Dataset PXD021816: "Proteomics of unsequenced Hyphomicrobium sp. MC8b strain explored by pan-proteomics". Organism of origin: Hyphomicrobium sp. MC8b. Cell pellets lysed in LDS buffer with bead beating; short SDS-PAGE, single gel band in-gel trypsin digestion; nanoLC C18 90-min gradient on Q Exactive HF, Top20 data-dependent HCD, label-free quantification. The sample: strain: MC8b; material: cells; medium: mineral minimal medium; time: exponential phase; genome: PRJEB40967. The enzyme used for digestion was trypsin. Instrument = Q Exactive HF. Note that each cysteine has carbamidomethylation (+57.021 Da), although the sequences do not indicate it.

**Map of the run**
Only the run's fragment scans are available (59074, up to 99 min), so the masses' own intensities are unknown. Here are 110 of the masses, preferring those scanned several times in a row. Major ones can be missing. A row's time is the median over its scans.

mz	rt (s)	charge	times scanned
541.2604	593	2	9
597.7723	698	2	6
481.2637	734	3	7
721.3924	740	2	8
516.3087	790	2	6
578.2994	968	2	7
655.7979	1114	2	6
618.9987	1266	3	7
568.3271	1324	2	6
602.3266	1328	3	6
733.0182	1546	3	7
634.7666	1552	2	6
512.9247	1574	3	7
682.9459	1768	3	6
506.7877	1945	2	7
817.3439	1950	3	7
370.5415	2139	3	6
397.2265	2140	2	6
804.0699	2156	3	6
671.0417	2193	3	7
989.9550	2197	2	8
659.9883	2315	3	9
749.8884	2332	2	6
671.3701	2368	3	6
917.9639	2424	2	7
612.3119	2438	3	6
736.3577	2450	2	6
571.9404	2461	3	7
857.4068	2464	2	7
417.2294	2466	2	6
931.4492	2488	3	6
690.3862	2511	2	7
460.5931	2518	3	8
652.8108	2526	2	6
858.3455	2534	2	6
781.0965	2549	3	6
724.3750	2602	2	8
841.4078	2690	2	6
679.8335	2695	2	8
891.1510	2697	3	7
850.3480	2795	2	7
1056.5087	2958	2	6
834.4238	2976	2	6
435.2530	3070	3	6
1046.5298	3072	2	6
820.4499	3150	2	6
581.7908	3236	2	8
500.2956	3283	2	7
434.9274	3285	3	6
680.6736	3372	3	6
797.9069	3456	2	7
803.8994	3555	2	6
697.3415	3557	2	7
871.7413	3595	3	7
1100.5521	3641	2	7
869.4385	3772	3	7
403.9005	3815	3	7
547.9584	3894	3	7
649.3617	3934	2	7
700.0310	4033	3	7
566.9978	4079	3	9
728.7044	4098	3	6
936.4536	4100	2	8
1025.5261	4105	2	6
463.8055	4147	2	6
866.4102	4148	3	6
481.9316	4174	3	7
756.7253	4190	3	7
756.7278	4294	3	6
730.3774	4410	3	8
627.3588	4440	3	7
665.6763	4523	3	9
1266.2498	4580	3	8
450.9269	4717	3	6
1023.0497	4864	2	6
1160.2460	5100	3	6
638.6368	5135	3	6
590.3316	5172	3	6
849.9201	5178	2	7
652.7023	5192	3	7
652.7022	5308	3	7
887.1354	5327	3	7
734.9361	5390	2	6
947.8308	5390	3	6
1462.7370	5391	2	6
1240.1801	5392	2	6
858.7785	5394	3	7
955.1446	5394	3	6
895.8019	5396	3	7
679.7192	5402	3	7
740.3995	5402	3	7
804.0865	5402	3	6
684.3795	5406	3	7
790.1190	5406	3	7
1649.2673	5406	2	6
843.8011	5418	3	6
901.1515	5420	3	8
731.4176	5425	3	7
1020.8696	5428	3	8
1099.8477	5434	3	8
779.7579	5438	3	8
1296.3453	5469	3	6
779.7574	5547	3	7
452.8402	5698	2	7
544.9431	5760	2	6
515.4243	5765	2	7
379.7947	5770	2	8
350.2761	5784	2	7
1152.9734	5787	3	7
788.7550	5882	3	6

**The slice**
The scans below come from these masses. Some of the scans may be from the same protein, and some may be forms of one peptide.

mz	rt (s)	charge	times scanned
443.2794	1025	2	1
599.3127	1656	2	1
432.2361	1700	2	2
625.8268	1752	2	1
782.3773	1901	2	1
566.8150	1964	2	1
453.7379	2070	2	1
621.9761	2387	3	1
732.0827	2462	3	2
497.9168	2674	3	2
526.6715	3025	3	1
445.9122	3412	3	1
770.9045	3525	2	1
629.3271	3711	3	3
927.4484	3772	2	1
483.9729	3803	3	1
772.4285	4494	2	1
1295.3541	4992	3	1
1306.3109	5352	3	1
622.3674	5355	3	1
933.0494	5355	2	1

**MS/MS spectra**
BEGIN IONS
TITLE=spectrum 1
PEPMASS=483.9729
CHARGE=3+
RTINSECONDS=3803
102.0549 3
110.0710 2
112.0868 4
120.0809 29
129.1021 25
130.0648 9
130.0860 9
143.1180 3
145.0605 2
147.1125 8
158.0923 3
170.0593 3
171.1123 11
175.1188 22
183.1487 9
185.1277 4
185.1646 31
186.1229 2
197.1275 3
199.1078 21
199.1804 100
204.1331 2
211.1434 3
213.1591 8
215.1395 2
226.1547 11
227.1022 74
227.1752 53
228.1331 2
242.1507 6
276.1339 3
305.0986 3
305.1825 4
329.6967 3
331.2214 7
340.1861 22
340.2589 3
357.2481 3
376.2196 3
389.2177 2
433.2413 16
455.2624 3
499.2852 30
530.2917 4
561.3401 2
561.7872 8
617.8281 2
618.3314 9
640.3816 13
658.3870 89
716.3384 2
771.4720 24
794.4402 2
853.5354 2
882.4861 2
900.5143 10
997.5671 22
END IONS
Call: ILLLPEIPKGATGK (confident)
Source protein: Acyl-CoA synthetase (AMP-forming)/AMP-acid ligase II (SAMN04488557_3637, A0A1I7NUF7, Hyphomicrobium facile)
Explained peaks:
Imm-E	102.0549
y1-H2O	129.1021
y1-NH3	130.0860
y1	147.1125
internal-LP-CO	183.1487
y2-H2O	186.1229
internal-PE-CO	199.1078
a2	199.1804
y2	204.1331
internal-LP	211.1434
internal-PK	226.1547
internal-PE	227.1022
b2	227.1752
y3	305.1825
y7 2+	329.6967
internal-LPE	340.1861
b3	340.2589
y4	376.2196
y5	433.2413
internal-PKGAT	455.2624
y10 2+	499.2852
y6	561.3401
y7-H2O	640.3816
y7	658.3870
y8	771.4720
y9	900.5143
y10	997.5671

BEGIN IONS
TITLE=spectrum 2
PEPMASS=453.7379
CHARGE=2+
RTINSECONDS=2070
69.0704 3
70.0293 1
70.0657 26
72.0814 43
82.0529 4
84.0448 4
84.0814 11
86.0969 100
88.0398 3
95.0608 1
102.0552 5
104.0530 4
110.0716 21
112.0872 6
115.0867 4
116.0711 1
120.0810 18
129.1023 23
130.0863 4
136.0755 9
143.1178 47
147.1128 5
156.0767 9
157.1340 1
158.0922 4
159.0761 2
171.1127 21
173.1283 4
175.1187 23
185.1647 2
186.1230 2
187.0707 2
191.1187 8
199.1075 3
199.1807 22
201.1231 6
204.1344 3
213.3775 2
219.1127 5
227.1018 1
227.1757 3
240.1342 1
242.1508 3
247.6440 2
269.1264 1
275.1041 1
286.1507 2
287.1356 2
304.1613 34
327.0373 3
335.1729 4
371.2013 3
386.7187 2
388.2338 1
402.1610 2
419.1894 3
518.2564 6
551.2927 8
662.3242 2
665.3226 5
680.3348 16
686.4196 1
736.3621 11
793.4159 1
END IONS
Call: AVAFVDER (confident)
Source protein: Squalene-hopene/tetraprenyl-beta-curcumene cyclase (SAMN04488557_2543, A0A1I7NKX1, Hyphomicrobium facile)
Explained peaks:
Imm-V	72.0814
Imm-E-H2O	84.0448
Imm-D	88.0398
Imm-E	102.0552
Imm-R-NH3	112.0872
Imm-F	120.0810
a2	143.1178
y1-NH3	158.0922
b2	171.1127
y1	175.1187
b3	242.1508
y2-H2O	286.1507
y2-NH3	287.1356
y2	304.1613
y3-NH3	402.1610
y3	419.1894
y4	518.2564
y5	665.3226
y6	736.3621

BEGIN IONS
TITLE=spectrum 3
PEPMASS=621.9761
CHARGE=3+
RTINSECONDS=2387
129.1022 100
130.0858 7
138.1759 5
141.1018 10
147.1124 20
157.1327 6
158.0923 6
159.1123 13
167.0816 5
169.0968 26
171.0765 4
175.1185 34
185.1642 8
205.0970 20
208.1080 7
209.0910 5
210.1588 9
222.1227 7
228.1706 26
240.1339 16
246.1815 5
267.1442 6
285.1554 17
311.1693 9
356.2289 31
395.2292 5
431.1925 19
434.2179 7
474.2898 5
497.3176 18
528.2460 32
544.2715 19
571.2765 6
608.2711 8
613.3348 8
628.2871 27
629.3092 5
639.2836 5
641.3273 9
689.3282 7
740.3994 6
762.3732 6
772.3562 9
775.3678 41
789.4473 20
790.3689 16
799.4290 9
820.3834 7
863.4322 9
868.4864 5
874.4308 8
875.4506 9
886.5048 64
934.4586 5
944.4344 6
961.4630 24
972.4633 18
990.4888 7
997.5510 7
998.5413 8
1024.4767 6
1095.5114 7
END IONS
Call: TDRTGTGTLSVFGHQMR (confident)
Source protein: Thymidylate synthase (thyA, A0A1I7NPR2, Hyphomicrobium facile)
Explained peaks:
y1-NH3	158.0923
y1	175.1185
y3	434.2179
y4	571.2765
y5	628.2871
b7	689.3282
a8	762.3732
b8-H2O	772.3562
y6	775.3678
b8	790.3689
y7	874.4308
y8-NH3	944.4344
y8	961.4630
b10-H2O	972.4633
b10	990.4888

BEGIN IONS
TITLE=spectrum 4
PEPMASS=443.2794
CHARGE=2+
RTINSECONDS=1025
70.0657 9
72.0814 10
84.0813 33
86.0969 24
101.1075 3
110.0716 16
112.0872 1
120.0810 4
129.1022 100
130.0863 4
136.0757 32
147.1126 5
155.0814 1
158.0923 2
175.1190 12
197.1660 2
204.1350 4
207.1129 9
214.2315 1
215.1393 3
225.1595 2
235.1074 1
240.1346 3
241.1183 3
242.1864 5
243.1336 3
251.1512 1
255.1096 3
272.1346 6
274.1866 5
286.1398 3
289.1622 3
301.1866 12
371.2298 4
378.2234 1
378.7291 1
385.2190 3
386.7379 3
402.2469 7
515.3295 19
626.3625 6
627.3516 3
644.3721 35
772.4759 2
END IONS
Call: LKEIINR (confident)
Source protein: Acyl-CoA synthetase (AMP-forming)/AMP-acid ligase II (SAMN04488557_3637, A0A1I7NUF7, Hyphomicrobium facile)
Explained peaks:
Imm-K-NH3	84.0813
Imm-L/I	86.0969
Imm-K	101.1075
Imm-R-NH3	112.0872
y1-NH3	158.0923
y1	175.1190
b2-NH3	225.1595
b2	242.1864
y2-NH3	272.1346
y2	289.1622
b3	371.2298
y6-NH3 2+	378.2234
y3-NH3	385.2190
y6 2+	386.7379
y3	402.2469
y4	515.3295
y5-H2O	626.3625
y5-NH3	627.3516
y5	644.3721
y6	772.4759

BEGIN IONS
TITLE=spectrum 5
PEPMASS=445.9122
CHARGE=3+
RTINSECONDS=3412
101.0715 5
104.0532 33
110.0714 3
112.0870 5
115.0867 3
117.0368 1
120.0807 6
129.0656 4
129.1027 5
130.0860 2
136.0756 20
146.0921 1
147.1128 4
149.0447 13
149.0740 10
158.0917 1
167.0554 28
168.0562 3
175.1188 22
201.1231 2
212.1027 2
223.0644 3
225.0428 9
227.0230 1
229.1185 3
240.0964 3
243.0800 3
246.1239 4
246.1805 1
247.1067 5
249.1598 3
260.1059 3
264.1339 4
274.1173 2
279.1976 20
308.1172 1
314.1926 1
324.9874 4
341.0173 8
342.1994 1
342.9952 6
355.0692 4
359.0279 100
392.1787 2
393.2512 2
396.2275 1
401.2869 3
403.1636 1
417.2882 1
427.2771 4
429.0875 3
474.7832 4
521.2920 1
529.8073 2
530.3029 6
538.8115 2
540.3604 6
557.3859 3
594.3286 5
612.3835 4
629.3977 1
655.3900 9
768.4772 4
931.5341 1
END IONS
Call: MQQYLDLLRR (confident)
Source protein: Thymidylate synthase (thyA, A0A1I7NPR2, Hyphomicrobium facile)
Explained peaks:
Imm-Q	101.0715
Imm-M	104.0532
Imm-R-NH3	112.0870
Imm-Y	136.0756
y1-NH3	158.0917
y1	175.1188
b2-NH3	243.0800
b2	260.1059
y4 2+	279.1976
y2-NH3	314.1926
internal-LDL	342.1994
internal-YLD	392.1787
y6 2+	393.2512
y3-NH3	427.2771
y7 2+	474.7832
y8-H2O 2+	529.8073
y8-NH3 2+	530.3029
y8 2+	538.8115
y4-NH3	540.3604
y4	557.3859
y9-NH3 2+	594.3286
y5-NH3	655.3900
y6-NH3	768.4772
y7-NH3	931.5341

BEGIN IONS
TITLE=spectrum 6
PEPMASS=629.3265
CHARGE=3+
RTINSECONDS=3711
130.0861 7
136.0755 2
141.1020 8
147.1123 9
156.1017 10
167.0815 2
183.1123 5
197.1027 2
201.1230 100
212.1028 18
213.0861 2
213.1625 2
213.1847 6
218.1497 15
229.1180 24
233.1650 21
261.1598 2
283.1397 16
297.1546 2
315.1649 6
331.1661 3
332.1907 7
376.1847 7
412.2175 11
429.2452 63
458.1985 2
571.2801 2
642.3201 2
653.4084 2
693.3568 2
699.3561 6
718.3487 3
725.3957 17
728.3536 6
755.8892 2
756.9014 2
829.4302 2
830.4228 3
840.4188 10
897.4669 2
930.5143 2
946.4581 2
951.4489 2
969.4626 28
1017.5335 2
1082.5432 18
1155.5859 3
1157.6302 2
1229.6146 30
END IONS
Call: DIFIEN(deam)GRIVDPSPNAK (fairly confident)
Explained peaks:
y1-NH3	130.0861
y1	147.1123
a2	201.1230
internal-PN	212.1028
internal-DP	213.0861
y2	218.1497
b2	229.1180
internal-IF-CO	233.1650
internal-IF	261.1598
internal-PNA	283.1397
y3-NH3	315.1649
y3	332.1907
b3	376.1847
y4-NH3	412.2175
y4	429.2452
internal-EN(deam)GR	458.1985
y13 2+	699.3561
y7	728.3536
y14 2+	755.8892
y15 2+	829.4302
b8	946.4581

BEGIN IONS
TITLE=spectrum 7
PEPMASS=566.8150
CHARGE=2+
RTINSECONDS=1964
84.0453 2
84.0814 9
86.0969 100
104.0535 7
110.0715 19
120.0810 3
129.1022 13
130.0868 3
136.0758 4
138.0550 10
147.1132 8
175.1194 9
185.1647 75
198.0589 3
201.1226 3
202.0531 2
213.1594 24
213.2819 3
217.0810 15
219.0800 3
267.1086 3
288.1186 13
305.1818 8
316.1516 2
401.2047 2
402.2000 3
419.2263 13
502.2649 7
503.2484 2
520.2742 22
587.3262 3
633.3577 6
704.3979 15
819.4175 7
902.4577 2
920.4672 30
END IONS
Call: IVTDAITNGTK (confident)
Source protein: Uncharacterized protein (HYPDE_38163, N0B6R8, Hyphomicrobium denitrificans)
Explained peaks:
Imm-K-NH3	84.0814
Imm-L/I	86.0969
y1-H2O	129.1022
y1-NH3	130.0868
y1	147.1132
a2	185.1647
internal-VT	201.1226
b2	213.1594
internal-TD	217.0810
internal-TDA	288.1186
y3	305.1818
internal-VTD	316.1516
y8-H2O 2+	401.2047
y4-NH3	402.2000
y4	419.2263
y5-H2O	502.2649
y5-NH3	503.2484
y5	520.2742
y6	633.3577
y7	704.3979
y8	819.4175
y9-H2O	902.4577
y9	920.4672

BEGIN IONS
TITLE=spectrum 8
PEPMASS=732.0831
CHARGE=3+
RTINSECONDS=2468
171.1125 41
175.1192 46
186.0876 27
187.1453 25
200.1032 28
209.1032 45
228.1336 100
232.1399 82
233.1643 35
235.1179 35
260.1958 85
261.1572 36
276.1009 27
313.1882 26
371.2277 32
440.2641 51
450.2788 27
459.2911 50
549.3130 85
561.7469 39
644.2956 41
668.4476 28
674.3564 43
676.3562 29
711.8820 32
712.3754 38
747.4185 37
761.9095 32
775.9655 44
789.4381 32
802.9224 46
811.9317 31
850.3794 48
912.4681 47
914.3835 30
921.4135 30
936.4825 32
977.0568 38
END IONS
Call: no confident match

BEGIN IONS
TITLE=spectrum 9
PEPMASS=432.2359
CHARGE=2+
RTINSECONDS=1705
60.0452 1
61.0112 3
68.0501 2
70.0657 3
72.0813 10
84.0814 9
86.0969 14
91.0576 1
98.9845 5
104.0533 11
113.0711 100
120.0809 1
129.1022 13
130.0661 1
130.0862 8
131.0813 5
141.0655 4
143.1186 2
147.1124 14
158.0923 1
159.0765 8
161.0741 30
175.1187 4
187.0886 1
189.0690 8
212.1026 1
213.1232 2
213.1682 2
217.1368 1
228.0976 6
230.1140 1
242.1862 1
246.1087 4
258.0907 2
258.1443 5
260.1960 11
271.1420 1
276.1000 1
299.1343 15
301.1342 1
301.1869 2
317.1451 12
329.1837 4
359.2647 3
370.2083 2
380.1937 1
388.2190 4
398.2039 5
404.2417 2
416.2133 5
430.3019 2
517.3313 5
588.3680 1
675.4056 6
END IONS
Call: GM(ox)AASAVIK (fairly confident)
Source protein: Molybdenum-pterin binding domain-containing protein (SAMN04488557_3330, A0A1I7NT34, Hyphomicrobium facile)
Explained peaks:
Imm-S	60.0452
Imm-V	72.0813
Imm-K-NH3	84.0814
Imm-L/I	86.0969
Imm-M	104.0533
y1-H2O	129.1022
y1-NH3	130.0862
b2-CH4SO	141.0655
y1	147.1124
b3-CH4SO	212.1026
internal-AAS	230.1140
y2-H2O	242.1862
b3-H2O	258.0907
internal-SAV	258.1443
y2	260.1960
b3	276.1000
internal-ASAV	329.1837
y3	359.2647
y4	430.3019
y5	517.3313
y6	588.3680

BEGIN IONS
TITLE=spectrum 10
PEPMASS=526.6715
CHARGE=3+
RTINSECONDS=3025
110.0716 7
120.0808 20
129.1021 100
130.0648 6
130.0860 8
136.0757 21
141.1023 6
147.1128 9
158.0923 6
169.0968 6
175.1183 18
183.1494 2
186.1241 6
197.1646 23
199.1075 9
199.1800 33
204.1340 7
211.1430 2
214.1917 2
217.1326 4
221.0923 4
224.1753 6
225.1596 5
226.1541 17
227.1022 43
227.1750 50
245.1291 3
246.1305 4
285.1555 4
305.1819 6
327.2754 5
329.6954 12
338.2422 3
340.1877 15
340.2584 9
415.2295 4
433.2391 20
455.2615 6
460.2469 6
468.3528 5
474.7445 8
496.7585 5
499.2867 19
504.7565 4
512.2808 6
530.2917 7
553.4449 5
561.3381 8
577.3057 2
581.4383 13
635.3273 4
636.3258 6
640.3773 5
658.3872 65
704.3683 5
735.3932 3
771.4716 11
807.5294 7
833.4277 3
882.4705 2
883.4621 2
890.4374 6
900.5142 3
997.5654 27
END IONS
Compared with scan 1, this peptide measures about 128.10 Da heavier. Recurring here: scan 1's y5, y6, y7, y7 2+, y8, y9, y10 and y10 2+. Moved by the same mass: that scan's b3 to 468.3528 (b4 here).
Call: KILLLPEIPKGATGK (confident)
Source protein: Acyl-CoA synthetase (AMP-forming)/AMP-acid ligase II (SAMN04488557_3637, A0A1I7NUF7, Hyphomicrobium facile)
Explained peaks:
y1-H2O	129.1021
y1-NH3	130.0860
y1	147.1128
y2-H2O	186.1241
y2	204.1340
a2	214.1917
b2-H2O	224.1753
b2-NH3	225.1596
y3	305.1819
a3	327.2754
y7 2+	329.6954
b3-NH3	338.2422
internal-LPE	340.1877
internal-ILL	340.2584
y5-H2O	415.2295
y5	433.2391
internal-PKGAT	455.2615
b4	468.3528
y10 2+	499.2867
internal-PKGATG	512.2808
a5	553.4449
y6	561.3381
b5	581.4383
y7-H2O	640.3773
y7	658.3872
y8	771.4716
b7	807.5294
y9	900.5142
y10	997.5654

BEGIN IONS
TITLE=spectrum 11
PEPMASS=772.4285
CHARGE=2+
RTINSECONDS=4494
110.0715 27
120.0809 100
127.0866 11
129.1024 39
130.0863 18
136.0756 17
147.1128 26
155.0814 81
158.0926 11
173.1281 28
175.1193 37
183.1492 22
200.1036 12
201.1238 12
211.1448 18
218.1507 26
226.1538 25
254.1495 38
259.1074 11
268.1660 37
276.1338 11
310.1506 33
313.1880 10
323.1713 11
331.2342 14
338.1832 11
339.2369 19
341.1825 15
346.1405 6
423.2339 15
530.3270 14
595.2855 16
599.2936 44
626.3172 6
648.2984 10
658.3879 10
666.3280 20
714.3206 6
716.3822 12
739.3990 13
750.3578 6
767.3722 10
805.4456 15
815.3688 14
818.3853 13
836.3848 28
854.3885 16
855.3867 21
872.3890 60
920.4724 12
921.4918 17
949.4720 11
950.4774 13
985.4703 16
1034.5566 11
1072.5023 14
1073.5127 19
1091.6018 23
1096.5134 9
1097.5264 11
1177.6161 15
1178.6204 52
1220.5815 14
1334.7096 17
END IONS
Call: LPGVSGLDFQAQLAK (confident)
Source protein: Two-component response regulator, FixJ family, consists of REC and HTH domains (SAMN04488557_2970, A0A1I7NQT7, Hyphomicrobium facile)
Explained peaks:
Imm-F	120.0809
y1-H2O	129.1024
y1-NH3	130.0863
y1	147.1128
a2	183.1492
y2-NH3	201.1238
b2	211.1448
y2	218.1507
internal-PGV	254.1495
b3	268.1660
internal-AQL	313.1880
y3	331.2342
internal-PGVS	341.1825
y5	530.3270
y6	658.3879
b8	739.3990
y7	805.4456
y8	920.4724
y11	1177.6161

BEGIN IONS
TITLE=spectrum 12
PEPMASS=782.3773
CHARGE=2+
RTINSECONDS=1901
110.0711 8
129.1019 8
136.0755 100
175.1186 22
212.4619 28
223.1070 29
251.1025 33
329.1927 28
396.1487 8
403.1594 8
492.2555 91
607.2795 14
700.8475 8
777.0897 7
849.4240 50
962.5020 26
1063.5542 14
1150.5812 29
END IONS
Call: YSYSTINKDYPGR (confident)
Source protein: Microcin C transport system permease protein (SAMN04488557_0464, A0A1I7MVI4, Hyphomicrobium facile)
Explained peaks:
Imm-Y	136.0755
y1	175.1186
a2	223.1070
b2	251.1025
y3	329.1927
y4	492.2555
y5	607.2795
y12 2+	700.8475
y7	849.4240
y8	962.5020
y9	1063.5542
y10	1150.5812

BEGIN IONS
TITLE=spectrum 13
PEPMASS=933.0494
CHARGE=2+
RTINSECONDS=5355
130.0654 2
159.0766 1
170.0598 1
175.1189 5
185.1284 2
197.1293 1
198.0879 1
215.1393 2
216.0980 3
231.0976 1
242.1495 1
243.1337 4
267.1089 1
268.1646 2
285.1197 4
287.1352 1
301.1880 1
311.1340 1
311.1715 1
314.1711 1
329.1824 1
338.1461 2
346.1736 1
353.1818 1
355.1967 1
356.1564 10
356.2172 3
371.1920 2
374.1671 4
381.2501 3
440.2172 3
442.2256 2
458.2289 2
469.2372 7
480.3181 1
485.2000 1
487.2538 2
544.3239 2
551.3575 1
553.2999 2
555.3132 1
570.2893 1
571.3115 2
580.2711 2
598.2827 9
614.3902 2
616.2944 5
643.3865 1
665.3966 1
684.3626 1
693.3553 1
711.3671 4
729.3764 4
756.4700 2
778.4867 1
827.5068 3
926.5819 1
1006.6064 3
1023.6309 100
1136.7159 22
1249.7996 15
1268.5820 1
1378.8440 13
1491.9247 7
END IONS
Call: SASGALELIPVALVANLAR (confident)
Explained peaks:
b2	159.0766
y1	175.1189
internal-AL	185.1284
internal-PV	197.1293
internal-ASG-H2O	198.0879
internal-LE-CO	215.1393
internal-ASG	216.0980
internal-GAL	242.1495
internal-LE	243.1337
internal-PVA	268.1646
b4-H2O	285.1197
internal-ASGA	287.1352
internal-ALE	314.1711
internal-SGAL	329.1824
a5	346.1736
b5-H2O	356.1564
internal-LEL	356.2172
internal-GALE	371.1920
b5	374.1671
internal-IPVA	381.2501
b6-H2O	469.2372
internal-PVALV	480.3181
b6	487.2538
y5	544.3239
internal-PVALVA	551.3575
b7-H2O	598.2827
b7	616.2944
y6	643.3865
b8-H2O	711.3671
b8	729.3764
y7	756.4700
y8	827.5068
y9	926.5819
y10-NH3	1006.6064
y10	1023.6309
y11	1136.7159
y12	1249.7996
y13	1378.8440
y14	1491.9247

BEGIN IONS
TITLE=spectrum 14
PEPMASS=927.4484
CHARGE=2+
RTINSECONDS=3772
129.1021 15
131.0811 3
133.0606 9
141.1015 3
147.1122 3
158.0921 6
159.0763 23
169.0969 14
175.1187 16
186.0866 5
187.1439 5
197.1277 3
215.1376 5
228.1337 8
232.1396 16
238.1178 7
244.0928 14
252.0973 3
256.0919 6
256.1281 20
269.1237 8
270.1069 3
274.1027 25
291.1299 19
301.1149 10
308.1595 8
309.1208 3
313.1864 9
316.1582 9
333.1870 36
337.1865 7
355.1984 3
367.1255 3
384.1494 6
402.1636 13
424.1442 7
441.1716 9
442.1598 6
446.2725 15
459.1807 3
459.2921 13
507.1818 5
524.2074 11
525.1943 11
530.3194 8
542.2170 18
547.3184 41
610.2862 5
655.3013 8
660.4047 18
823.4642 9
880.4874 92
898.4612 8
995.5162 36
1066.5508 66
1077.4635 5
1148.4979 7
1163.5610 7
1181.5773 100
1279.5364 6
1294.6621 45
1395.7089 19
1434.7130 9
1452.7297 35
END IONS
Call: TGDQGTIDADGYITITGR (confident)
Source protein: Acyl-CoA synthetase (AMP-forming)/AMP-acid ligase II (SAMN04488557_3637, A0A1I7NUF7, Hyphomicrobium facile)
Explained peaks:
a2	131.0811
y1-NH3	158.0921
b2	159.0763
y1	175.1187
internal-QG	186.0866
internal-TI-CO	187.1439
internal-TI-H2O	197.1277
internal-TI	215.1376
y2	232.1396
internal-DQ	244.0928
b3-H2O	256.0919
b3	274.1027
internal-GDQ	301.1149
y3-NH3	316.1582
y3	333.1870
b4-H2O	384.1494
b4	402.1636
b5-H2O	441.1716
b5-NH3	442.1598
y4	446.2725
b5	459.1807
b6-H2O	542.2170
y5	547.3184
b7-H2O	655.3013
y6	660.4047
y7	823.4642
y8	880.4874
y9	995.5162
y10	1066.5508
y11-H2O	1163.5610
y11	1181.5773
y12	1294.6621
y13	1395.7089
y14-H2O	1434.7130
y14	1452.7297

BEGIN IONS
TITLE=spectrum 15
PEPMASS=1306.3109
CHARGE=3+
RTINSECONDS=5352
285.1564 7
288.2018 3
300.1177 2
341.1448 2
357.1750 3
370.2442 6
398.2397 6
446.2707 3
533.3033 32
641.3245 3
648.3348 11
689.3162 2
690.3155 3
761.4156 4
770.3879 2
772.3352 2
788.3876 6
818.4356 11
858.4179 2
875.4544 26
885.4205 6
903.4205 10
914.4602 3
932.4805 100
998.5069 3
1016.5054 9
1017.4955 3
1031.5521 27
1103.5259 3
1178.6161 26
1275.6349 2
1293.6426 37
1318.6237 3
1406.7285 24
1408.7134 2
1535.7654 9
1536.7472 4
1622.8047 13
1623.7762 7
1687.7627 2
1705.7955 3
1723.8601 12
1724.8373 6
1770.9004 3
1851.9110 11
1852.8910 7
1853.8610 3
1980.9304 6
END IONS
Call: unassigned

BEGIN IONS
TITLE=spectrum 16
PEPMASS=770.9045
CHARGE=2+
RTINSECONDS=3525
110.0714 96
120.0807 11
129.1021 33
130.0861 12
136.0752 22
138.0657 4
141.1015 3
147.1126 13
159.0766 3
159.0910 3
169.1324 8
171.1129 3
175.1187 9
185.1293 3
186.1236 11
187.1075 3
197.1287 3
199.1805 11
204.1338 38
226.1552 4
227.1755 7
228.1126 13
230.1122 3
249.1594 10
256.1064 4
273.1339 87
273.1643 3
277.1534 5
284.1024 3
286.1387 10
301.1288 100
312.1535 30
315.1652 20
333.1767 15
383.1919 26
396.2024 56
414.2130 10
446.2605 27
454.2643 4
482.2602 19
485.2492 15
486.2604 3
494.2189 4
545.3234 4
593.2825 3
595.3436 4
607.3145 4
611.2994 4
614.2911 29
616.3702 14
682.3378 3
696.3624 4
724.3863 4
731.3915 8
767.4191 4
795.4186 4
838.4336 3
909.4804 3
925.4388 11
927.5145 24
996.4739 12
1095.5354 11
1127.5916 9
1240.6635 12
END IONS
Call: HYLAEPVDAALE(me)AK (fairly confident)
Source protein: Squalene-hopene/tetraprenyl-beta-curcumene cyclase (SAMN04488557_2543, A0A1I7NKX1, Hyphomicrobium facile)
Explained peaks:
Imm-H	110.0714
y1-H2O	129.1021
y1-NH3	130.0861
Imm-Y	136.0752
y1	147.1126
internal-PV-CO	169.1324
internal-LA	185.1293
internal-PV	197.1287
internal-YL-CO	249.1594
a2	273.1339
internal-YL	277.1534
internal-VDA	286.1387
b2	301.1288
internal-PVD	312.1535
internal-PVDA	383.1919
b3-H2O	396.2024
b3	414.2130
b4	485.2492
y5	545.3234
b5	614.2911
y6	616.3702
y7	731.3915
b8	925.4388
y9	927.5145
b9	996.4739
y11	1127.5916

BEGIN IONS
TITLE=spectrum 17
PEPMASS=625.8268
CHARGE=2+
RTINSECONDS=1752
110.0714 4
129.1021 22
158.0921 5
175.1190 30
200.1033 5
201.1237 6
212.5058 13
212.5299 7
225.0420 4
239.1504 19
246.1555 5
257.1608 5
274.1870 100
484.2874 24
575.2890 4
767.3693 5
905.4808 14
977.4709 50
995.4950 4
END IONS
Call: VRIDQYSDVR (fairly confident)
Explained peaks:
y1-NH3	158.0921
y1	175.1190
b2-NH3	239.1504
y2-NH3	257.1608
y2	274.1870
b4	484.2874
y6	767.3693
b8	977.4709

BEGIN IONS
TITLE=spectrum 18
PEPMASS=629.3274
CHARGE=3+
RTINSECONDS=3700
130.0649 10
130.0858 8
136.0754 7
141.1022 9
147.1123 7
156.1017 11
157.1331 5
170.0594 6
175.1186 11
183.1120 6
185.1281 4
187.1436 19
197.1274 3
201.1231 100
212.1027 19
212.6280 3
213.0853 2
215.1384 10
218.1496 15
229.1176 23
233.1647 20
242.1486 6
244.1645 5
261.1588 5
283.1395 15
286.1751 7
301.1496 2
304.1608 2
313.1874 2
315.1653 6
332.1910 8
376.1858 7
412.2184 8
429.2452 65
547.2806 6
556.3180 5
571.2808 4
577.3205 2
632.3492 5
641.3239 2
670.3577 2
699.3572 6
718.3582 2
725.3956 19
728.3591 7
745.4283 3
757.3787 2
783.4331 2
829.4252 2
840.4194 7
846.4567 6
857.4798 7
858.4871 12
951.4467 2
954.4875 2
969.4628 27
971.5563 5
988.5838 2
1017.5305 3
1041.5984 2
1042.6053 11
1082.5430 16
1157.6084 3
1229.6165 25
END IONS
The same precursor as scan 6 and at about the same time. Recurring here: that scan's b3, y1, y2, y3, y4, y7, y13 2+ and y15 2+.
Call: DIFIEN(deam)GRIVDPSPNAK (fairly confident)
Explained peaks:
y1-NH3	130.0858
y1	147.1123
a2	201.1231
internal-PN	212.1027
internal-DP	213.0853
y2	218.1496
b2	229.1176
internal-IF-CO	233.1647
internal-IF	261.1588
internal-PNA	283.1395
y3-NH3	315.1653
y3	332.1910
b3	376.1858
y4-NH3	412.2184
y4	429.2452
y11 2+	577.3205
y13 2+	699.3572
y7	728.3591
y15 2+	829.4252

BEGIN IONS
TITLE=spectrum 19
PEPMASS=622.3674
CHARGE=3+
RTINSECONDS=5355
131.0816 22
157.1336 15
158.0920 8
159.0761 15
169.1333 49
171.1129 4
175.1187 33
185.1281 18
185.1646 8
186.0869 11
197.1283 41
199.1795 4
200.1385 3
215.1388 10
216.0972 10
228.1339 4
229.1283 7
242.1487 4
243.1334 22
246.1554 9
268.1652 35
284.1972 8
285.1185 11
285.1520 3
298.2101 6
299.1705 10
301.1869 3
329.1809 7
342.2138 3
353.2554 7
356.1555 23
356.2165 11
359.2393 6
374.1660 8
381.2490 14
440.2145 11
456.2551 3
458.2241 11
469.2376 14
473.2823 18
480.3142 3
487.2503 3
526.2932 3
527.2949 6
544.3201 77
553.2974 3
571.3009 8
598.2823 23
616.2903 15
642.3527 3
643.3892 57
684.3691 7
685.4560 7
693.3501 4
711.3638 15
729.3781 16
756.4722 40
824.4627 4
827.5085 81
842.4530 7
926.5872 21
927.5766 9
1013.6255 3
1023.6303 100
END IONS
The same neutral mass as scan 13, in a different charge state and at about the same time. Recurring here: that scan's b7, b8, y1, y5, y6, y7, y8 and y10.
Call: SASGALELIPVALVANLAR (confident)
Explained peaks:
a2	131.0816
internal-AL-CO	157.1336
y1-NH3	158.0920
b2	159.0761
internal-PV-CO	169.1333
internal-VA	171.1129
y1	175.1187
internal-AL	185.1281
internal-AN	186.0869
internal-PV	197.1283
internal-NL-CO	200.1385
internal-LE-CO	215.1388
internal-ASG	216.0972
internal-NL	228.1339
y2-NH3	229.1283
internal-GAL	242.1487
internal-LE	243.1334
y2	246.1554
internal-PVA	268.1652
internal-VAL	284.1972
b4-H2O	285.1185
internal-ANL	299.1705
internal-SGAL	329.1809
y3-NH3	342.2138
b5-H2O	356.1555
internal-LEL	356.2165
y3	359.2393
b5	374.1660
internal-IPVA	381.2490
y4-NH3	456.2551
b6-H2O	469.2376
y4	473.2823
internal-PVALV	480.3142
b6	487.2503
y5-NH3	527.2949
y5	544.3201
b7-H2O	598.2823
b7	616.2903
y6	643.3892
b8-H2O	711.3638
b8	729.3781
y7	756.4722
y8	827.5085
b9	842.4530
y10	1023.6303

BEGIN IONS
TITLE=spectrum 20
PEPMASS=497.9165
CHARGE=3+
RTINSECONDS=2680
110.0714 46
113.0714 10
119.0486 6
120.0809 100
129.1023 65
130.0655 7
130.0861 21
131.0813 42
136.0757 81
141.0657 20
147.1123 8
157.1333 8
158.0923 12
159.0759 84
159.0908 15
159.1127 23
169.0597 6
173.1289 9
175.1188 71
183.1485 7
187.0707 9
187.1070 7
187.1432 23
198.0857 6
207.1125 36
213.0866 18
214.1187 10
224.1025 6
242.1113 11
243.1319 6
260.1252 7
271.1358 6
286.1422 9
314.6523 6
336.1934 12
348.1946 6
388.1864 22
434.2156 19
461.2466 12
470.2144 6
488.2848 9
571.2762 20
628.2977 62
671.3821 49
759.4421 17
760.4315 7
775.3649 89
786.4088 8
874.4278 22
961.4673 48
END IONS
Compared with scan 3, this peptide measures about 372.18 Da lighter. Recurring here: that scan's y1, y3, y4, y5, y6, y7 and y8.
Call: TGTGTLSVFGHQMR (confident)
Source protein: Thymidylate synthase (thyA, A0A1I7NPR2, Hyphomicrobium facile)
Explained peaks:
Imm-H	110.0714
Imm-F	120.0809
a2	131.0813
b2-H2O	141.0657
y1-NH3	158.0923
b2	159.0759
internal-SV-CO	159.1127
y1	175.1188
internal-SV	187.1070
b3-H2O	242.1113
b3	260.1252
y4 2+	286.1422
y5 2+	314.6523
y6 2+	388.1864
y3	434.2156
internal-FGHQ	470.2144
y4	571.2762
y5	628.2977
y6	775.3649
y7	874.4278
y8	961.4673

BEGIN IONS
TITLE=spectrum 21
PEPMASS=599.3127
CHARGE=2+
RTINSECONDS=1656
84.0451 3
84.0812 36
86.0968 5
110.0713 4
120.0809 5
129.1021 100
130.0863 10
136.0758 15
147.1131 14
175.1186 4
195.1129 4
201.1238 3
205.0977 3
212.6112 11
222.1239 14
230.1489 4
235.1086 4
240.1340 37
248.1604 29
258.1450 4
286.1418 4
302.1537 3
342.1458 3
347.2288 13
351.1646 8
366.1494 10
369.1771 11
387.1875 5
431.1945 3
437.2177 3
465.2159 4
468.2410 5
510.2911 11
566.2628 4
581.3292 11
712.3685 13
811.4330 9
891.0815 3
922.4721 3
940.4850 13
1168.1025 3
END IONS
Call: EKEVMAYVTK (confident)
Source protein: Two-component response regulator, FixJ family, consists of REC and HTH domains (SAMN04488557_2970, A0A1I7NQT7, Hyphomicrobium facile)
Explained peaks:
Imm-E-H2O	84.0451
Imm-K-NH3	84.0812
y1-H2O	129.1021
y1-NH3	130.0863
Imm-Y	136.0758
y1	147.1131
internal-VT	201.1238
a2	230.1489
internal-AY	235.1086
b2-H2O	240.1340
y2	248.1604
b2	258.1450
internal-VMA	302.1537
y3	347.2288
internal-MAY	366.1494
b3-H2O	369.1771
b3	387.1875
internal-EVMA	431.1945
internal-VMAY	465.2159
b4-H2O	468.2410
y4	510.2911
y5	581.3292
y6	712.3685
y7	811.4330
y8-H2O	922.4721
y8	940.4850

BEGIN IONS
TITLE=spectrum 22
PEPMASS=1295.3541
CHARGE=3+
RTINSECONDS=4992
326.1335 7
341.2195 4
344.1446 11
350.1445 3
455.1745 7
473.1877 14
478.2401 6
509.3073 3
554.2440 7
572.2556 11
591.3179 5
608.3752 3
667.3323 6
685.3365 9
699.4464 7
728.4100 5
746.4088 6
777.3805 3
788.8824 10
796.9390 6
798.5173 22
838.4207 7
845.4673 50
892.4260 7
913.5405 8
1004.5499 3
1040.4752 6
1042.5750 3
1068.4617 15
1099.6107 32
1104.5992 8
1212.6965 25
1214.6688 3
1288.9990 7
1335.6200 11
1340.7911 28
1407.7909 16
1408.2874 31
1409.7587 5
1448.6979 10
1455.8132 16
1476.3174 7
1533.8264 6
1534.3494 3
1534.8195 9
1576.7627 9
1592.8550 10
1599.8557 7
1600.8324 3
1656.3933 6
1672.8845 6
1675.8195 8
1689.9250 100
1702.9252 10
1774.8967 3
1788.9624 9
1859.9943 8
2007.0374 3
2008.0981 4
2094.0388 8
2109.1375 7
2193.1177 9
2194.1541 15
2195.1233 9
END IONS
Call: EVDEVLMDHPAVLQVVTFAVPHDKLGEDVAAAVVLR isolated at M+2 (confident)
Source protein: Acyl-CoA synthetase (AMP-forming)/AMP-acid ligase II (SAMN04488557_3637, A0A1I7NUF7, Hyphomicrobium facile)
Explained peaks:
b3-H2O	326.1335
internal-VLQ	341.2195
b3	344.1446
internal-DHP	350.1445
b4-H2O	455.1745
b4	473.1877
internal-PHDK	478.2401
internal-PAVLQ	509.3073
b5-H2O	554.2440
b5	572.2556
internal-PAVLQV	608.3752
b6-H2O	667.3323
b6	685.3365
y7	699.4464
y14 2+	728.4100
b14 2+	788.8824
y15 2+	796.9390
y8	798.5173
b15 2+	838.4207
y16 2+	845.4673
y9	913.5405
y10	1042.5750
b9	1068.4617
y11	1099.6107
y12	1212.6965
p-NH3 3+	1288.9990
b12	1335.6200
y13	1340.7911
y27 2+	1407.7909
y27 2+ M+1	1408.2874
b13	1448.6979
y14	1455.8132
y28 2+	1476.3174
y29 2+	1533.8264
b14	1576.7627
y15	1592.8550
y16-NH3	1672.8845
b15	1675.8195
y16	1689.9250
b16	1774.8967
y17	1788.9624
b19	2094.0388
b20	2193.1177

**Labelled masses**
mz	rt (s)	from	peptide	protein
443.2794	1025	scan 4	LKEIINR	Acyl-CoA synthetase (AMP-forming)/AMP-acid ligase II (A0A1I7NUF7)
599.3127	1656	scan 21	EKEVMAYVTK	Two-component response regulator, FixJ family, consists of REC and HTH domains (A0A1I7NQT7)
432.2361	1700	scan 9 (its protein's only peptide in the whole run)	GM(ox)AASAVIK	Molybdenum-pterin binding domain-containing protein (A0A1I7NT34) (rests on one peptide)
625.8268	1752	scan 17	VRIDQYSDVR	-
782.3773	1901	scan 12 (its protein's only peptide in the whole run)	YSYSTINKDYPGR	Microcin C transport system permease protein (A0A1I7MVI4) (rests on one peptide)
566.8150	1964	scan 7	IVTDAITNGTK	Uncharacterized protein (N0B6R8)
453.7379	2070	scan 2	AVAFVDER	Squalene-hopene/tetraprenyl-beta-curcumene cyclase (A0A1I7NKX1)
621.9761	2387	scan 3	TDRTGTGTLSVFGHQMR	thyA
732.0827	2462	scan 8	not assigned	-
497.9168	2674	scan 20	TGTGTLSVFGHQMR	thyA
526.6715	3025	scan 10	KILLLPEIPKGATGK	Acyl-CoA synthetase (AMP-forming)/AMP-acid ligase II (A0A1I7NUF7)
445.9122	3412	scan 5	MQQYLDLLRR	thyA
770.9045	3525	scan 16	HYLAEPVDAALE(me)AK	Squalene-hopene/tetraprenyl-beta-curcumene cyclase (A0A1I7NKX1)
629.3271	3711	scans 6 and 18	DIFIEN(deam)GRIVDPSPNAK	-
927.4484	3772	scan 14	TGDQGTIDADGYITITGR	Acyl-CoA synthetase (AMP-forming)/AMP-acid ligase II (A0A1I7NUF7)
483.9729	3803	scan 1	ILLLPEIPKGATGK	Acyl-CoA synthetase (AMP-forming)/AMP-acid ligase II (A0A1I7NUF7)
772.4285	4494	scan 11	LPGVSGLDFQAQLAK	Two-component response regulator, FixJ family, consists of REC and HTH domains (A0A1I7NQT7)
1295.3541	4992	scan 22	EVDEVLMDHPAVLQVVTFAVPHDKLGEDVAAAVVLR isolated at M+2	Acyl-CoA synthetase (AMP-forming)/AMP-acid ligase II (A0A1I7NUF7)
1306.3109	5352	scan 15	not assigned	-
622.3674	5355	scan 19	SASGALELIPVALVANLAR	-
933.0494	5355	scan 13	SASGALELIPVALVANLAR	-

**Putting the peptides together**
- Scans 1, 4, 10, 14 and 22: 5 peptides of Acyl-CoA synthetase (AMP-forming)/AMP-acid ligase II (SAMN04488557_3637, A0A1I7NUF7, Hyphomicrobium facile). These scans cover residues 386-410, 419-454 and 480-494 of its 507 residues.
- Scans 2 and 16: 2 peptides of Squalene-hopene/tetraprenyl-beta-curcumene cyclase (SAMN04488557_2543, A0A1I7NKX1, Hyphomicrobium facile). These scans cover residues 66-79 and 265-272 of its 666 residues.
- Scans 3, 5 and 20: 3 peptides of Thymidylate synthase (thyA, A0A1I7NPR2, Hyphomicrobium facile). These scans cover residues 1-10 and 19-35 of its 264 residues.
- Scans 11 and 21: 2 peptides of Two-component response regulator, FixJ family, consists of REC and HTH domains (SAMN04488557_2970, A0A1I7NQT7, Hyphomicrobium facile). These scans cover residues 72-86 and 161-170 of its 223 residues.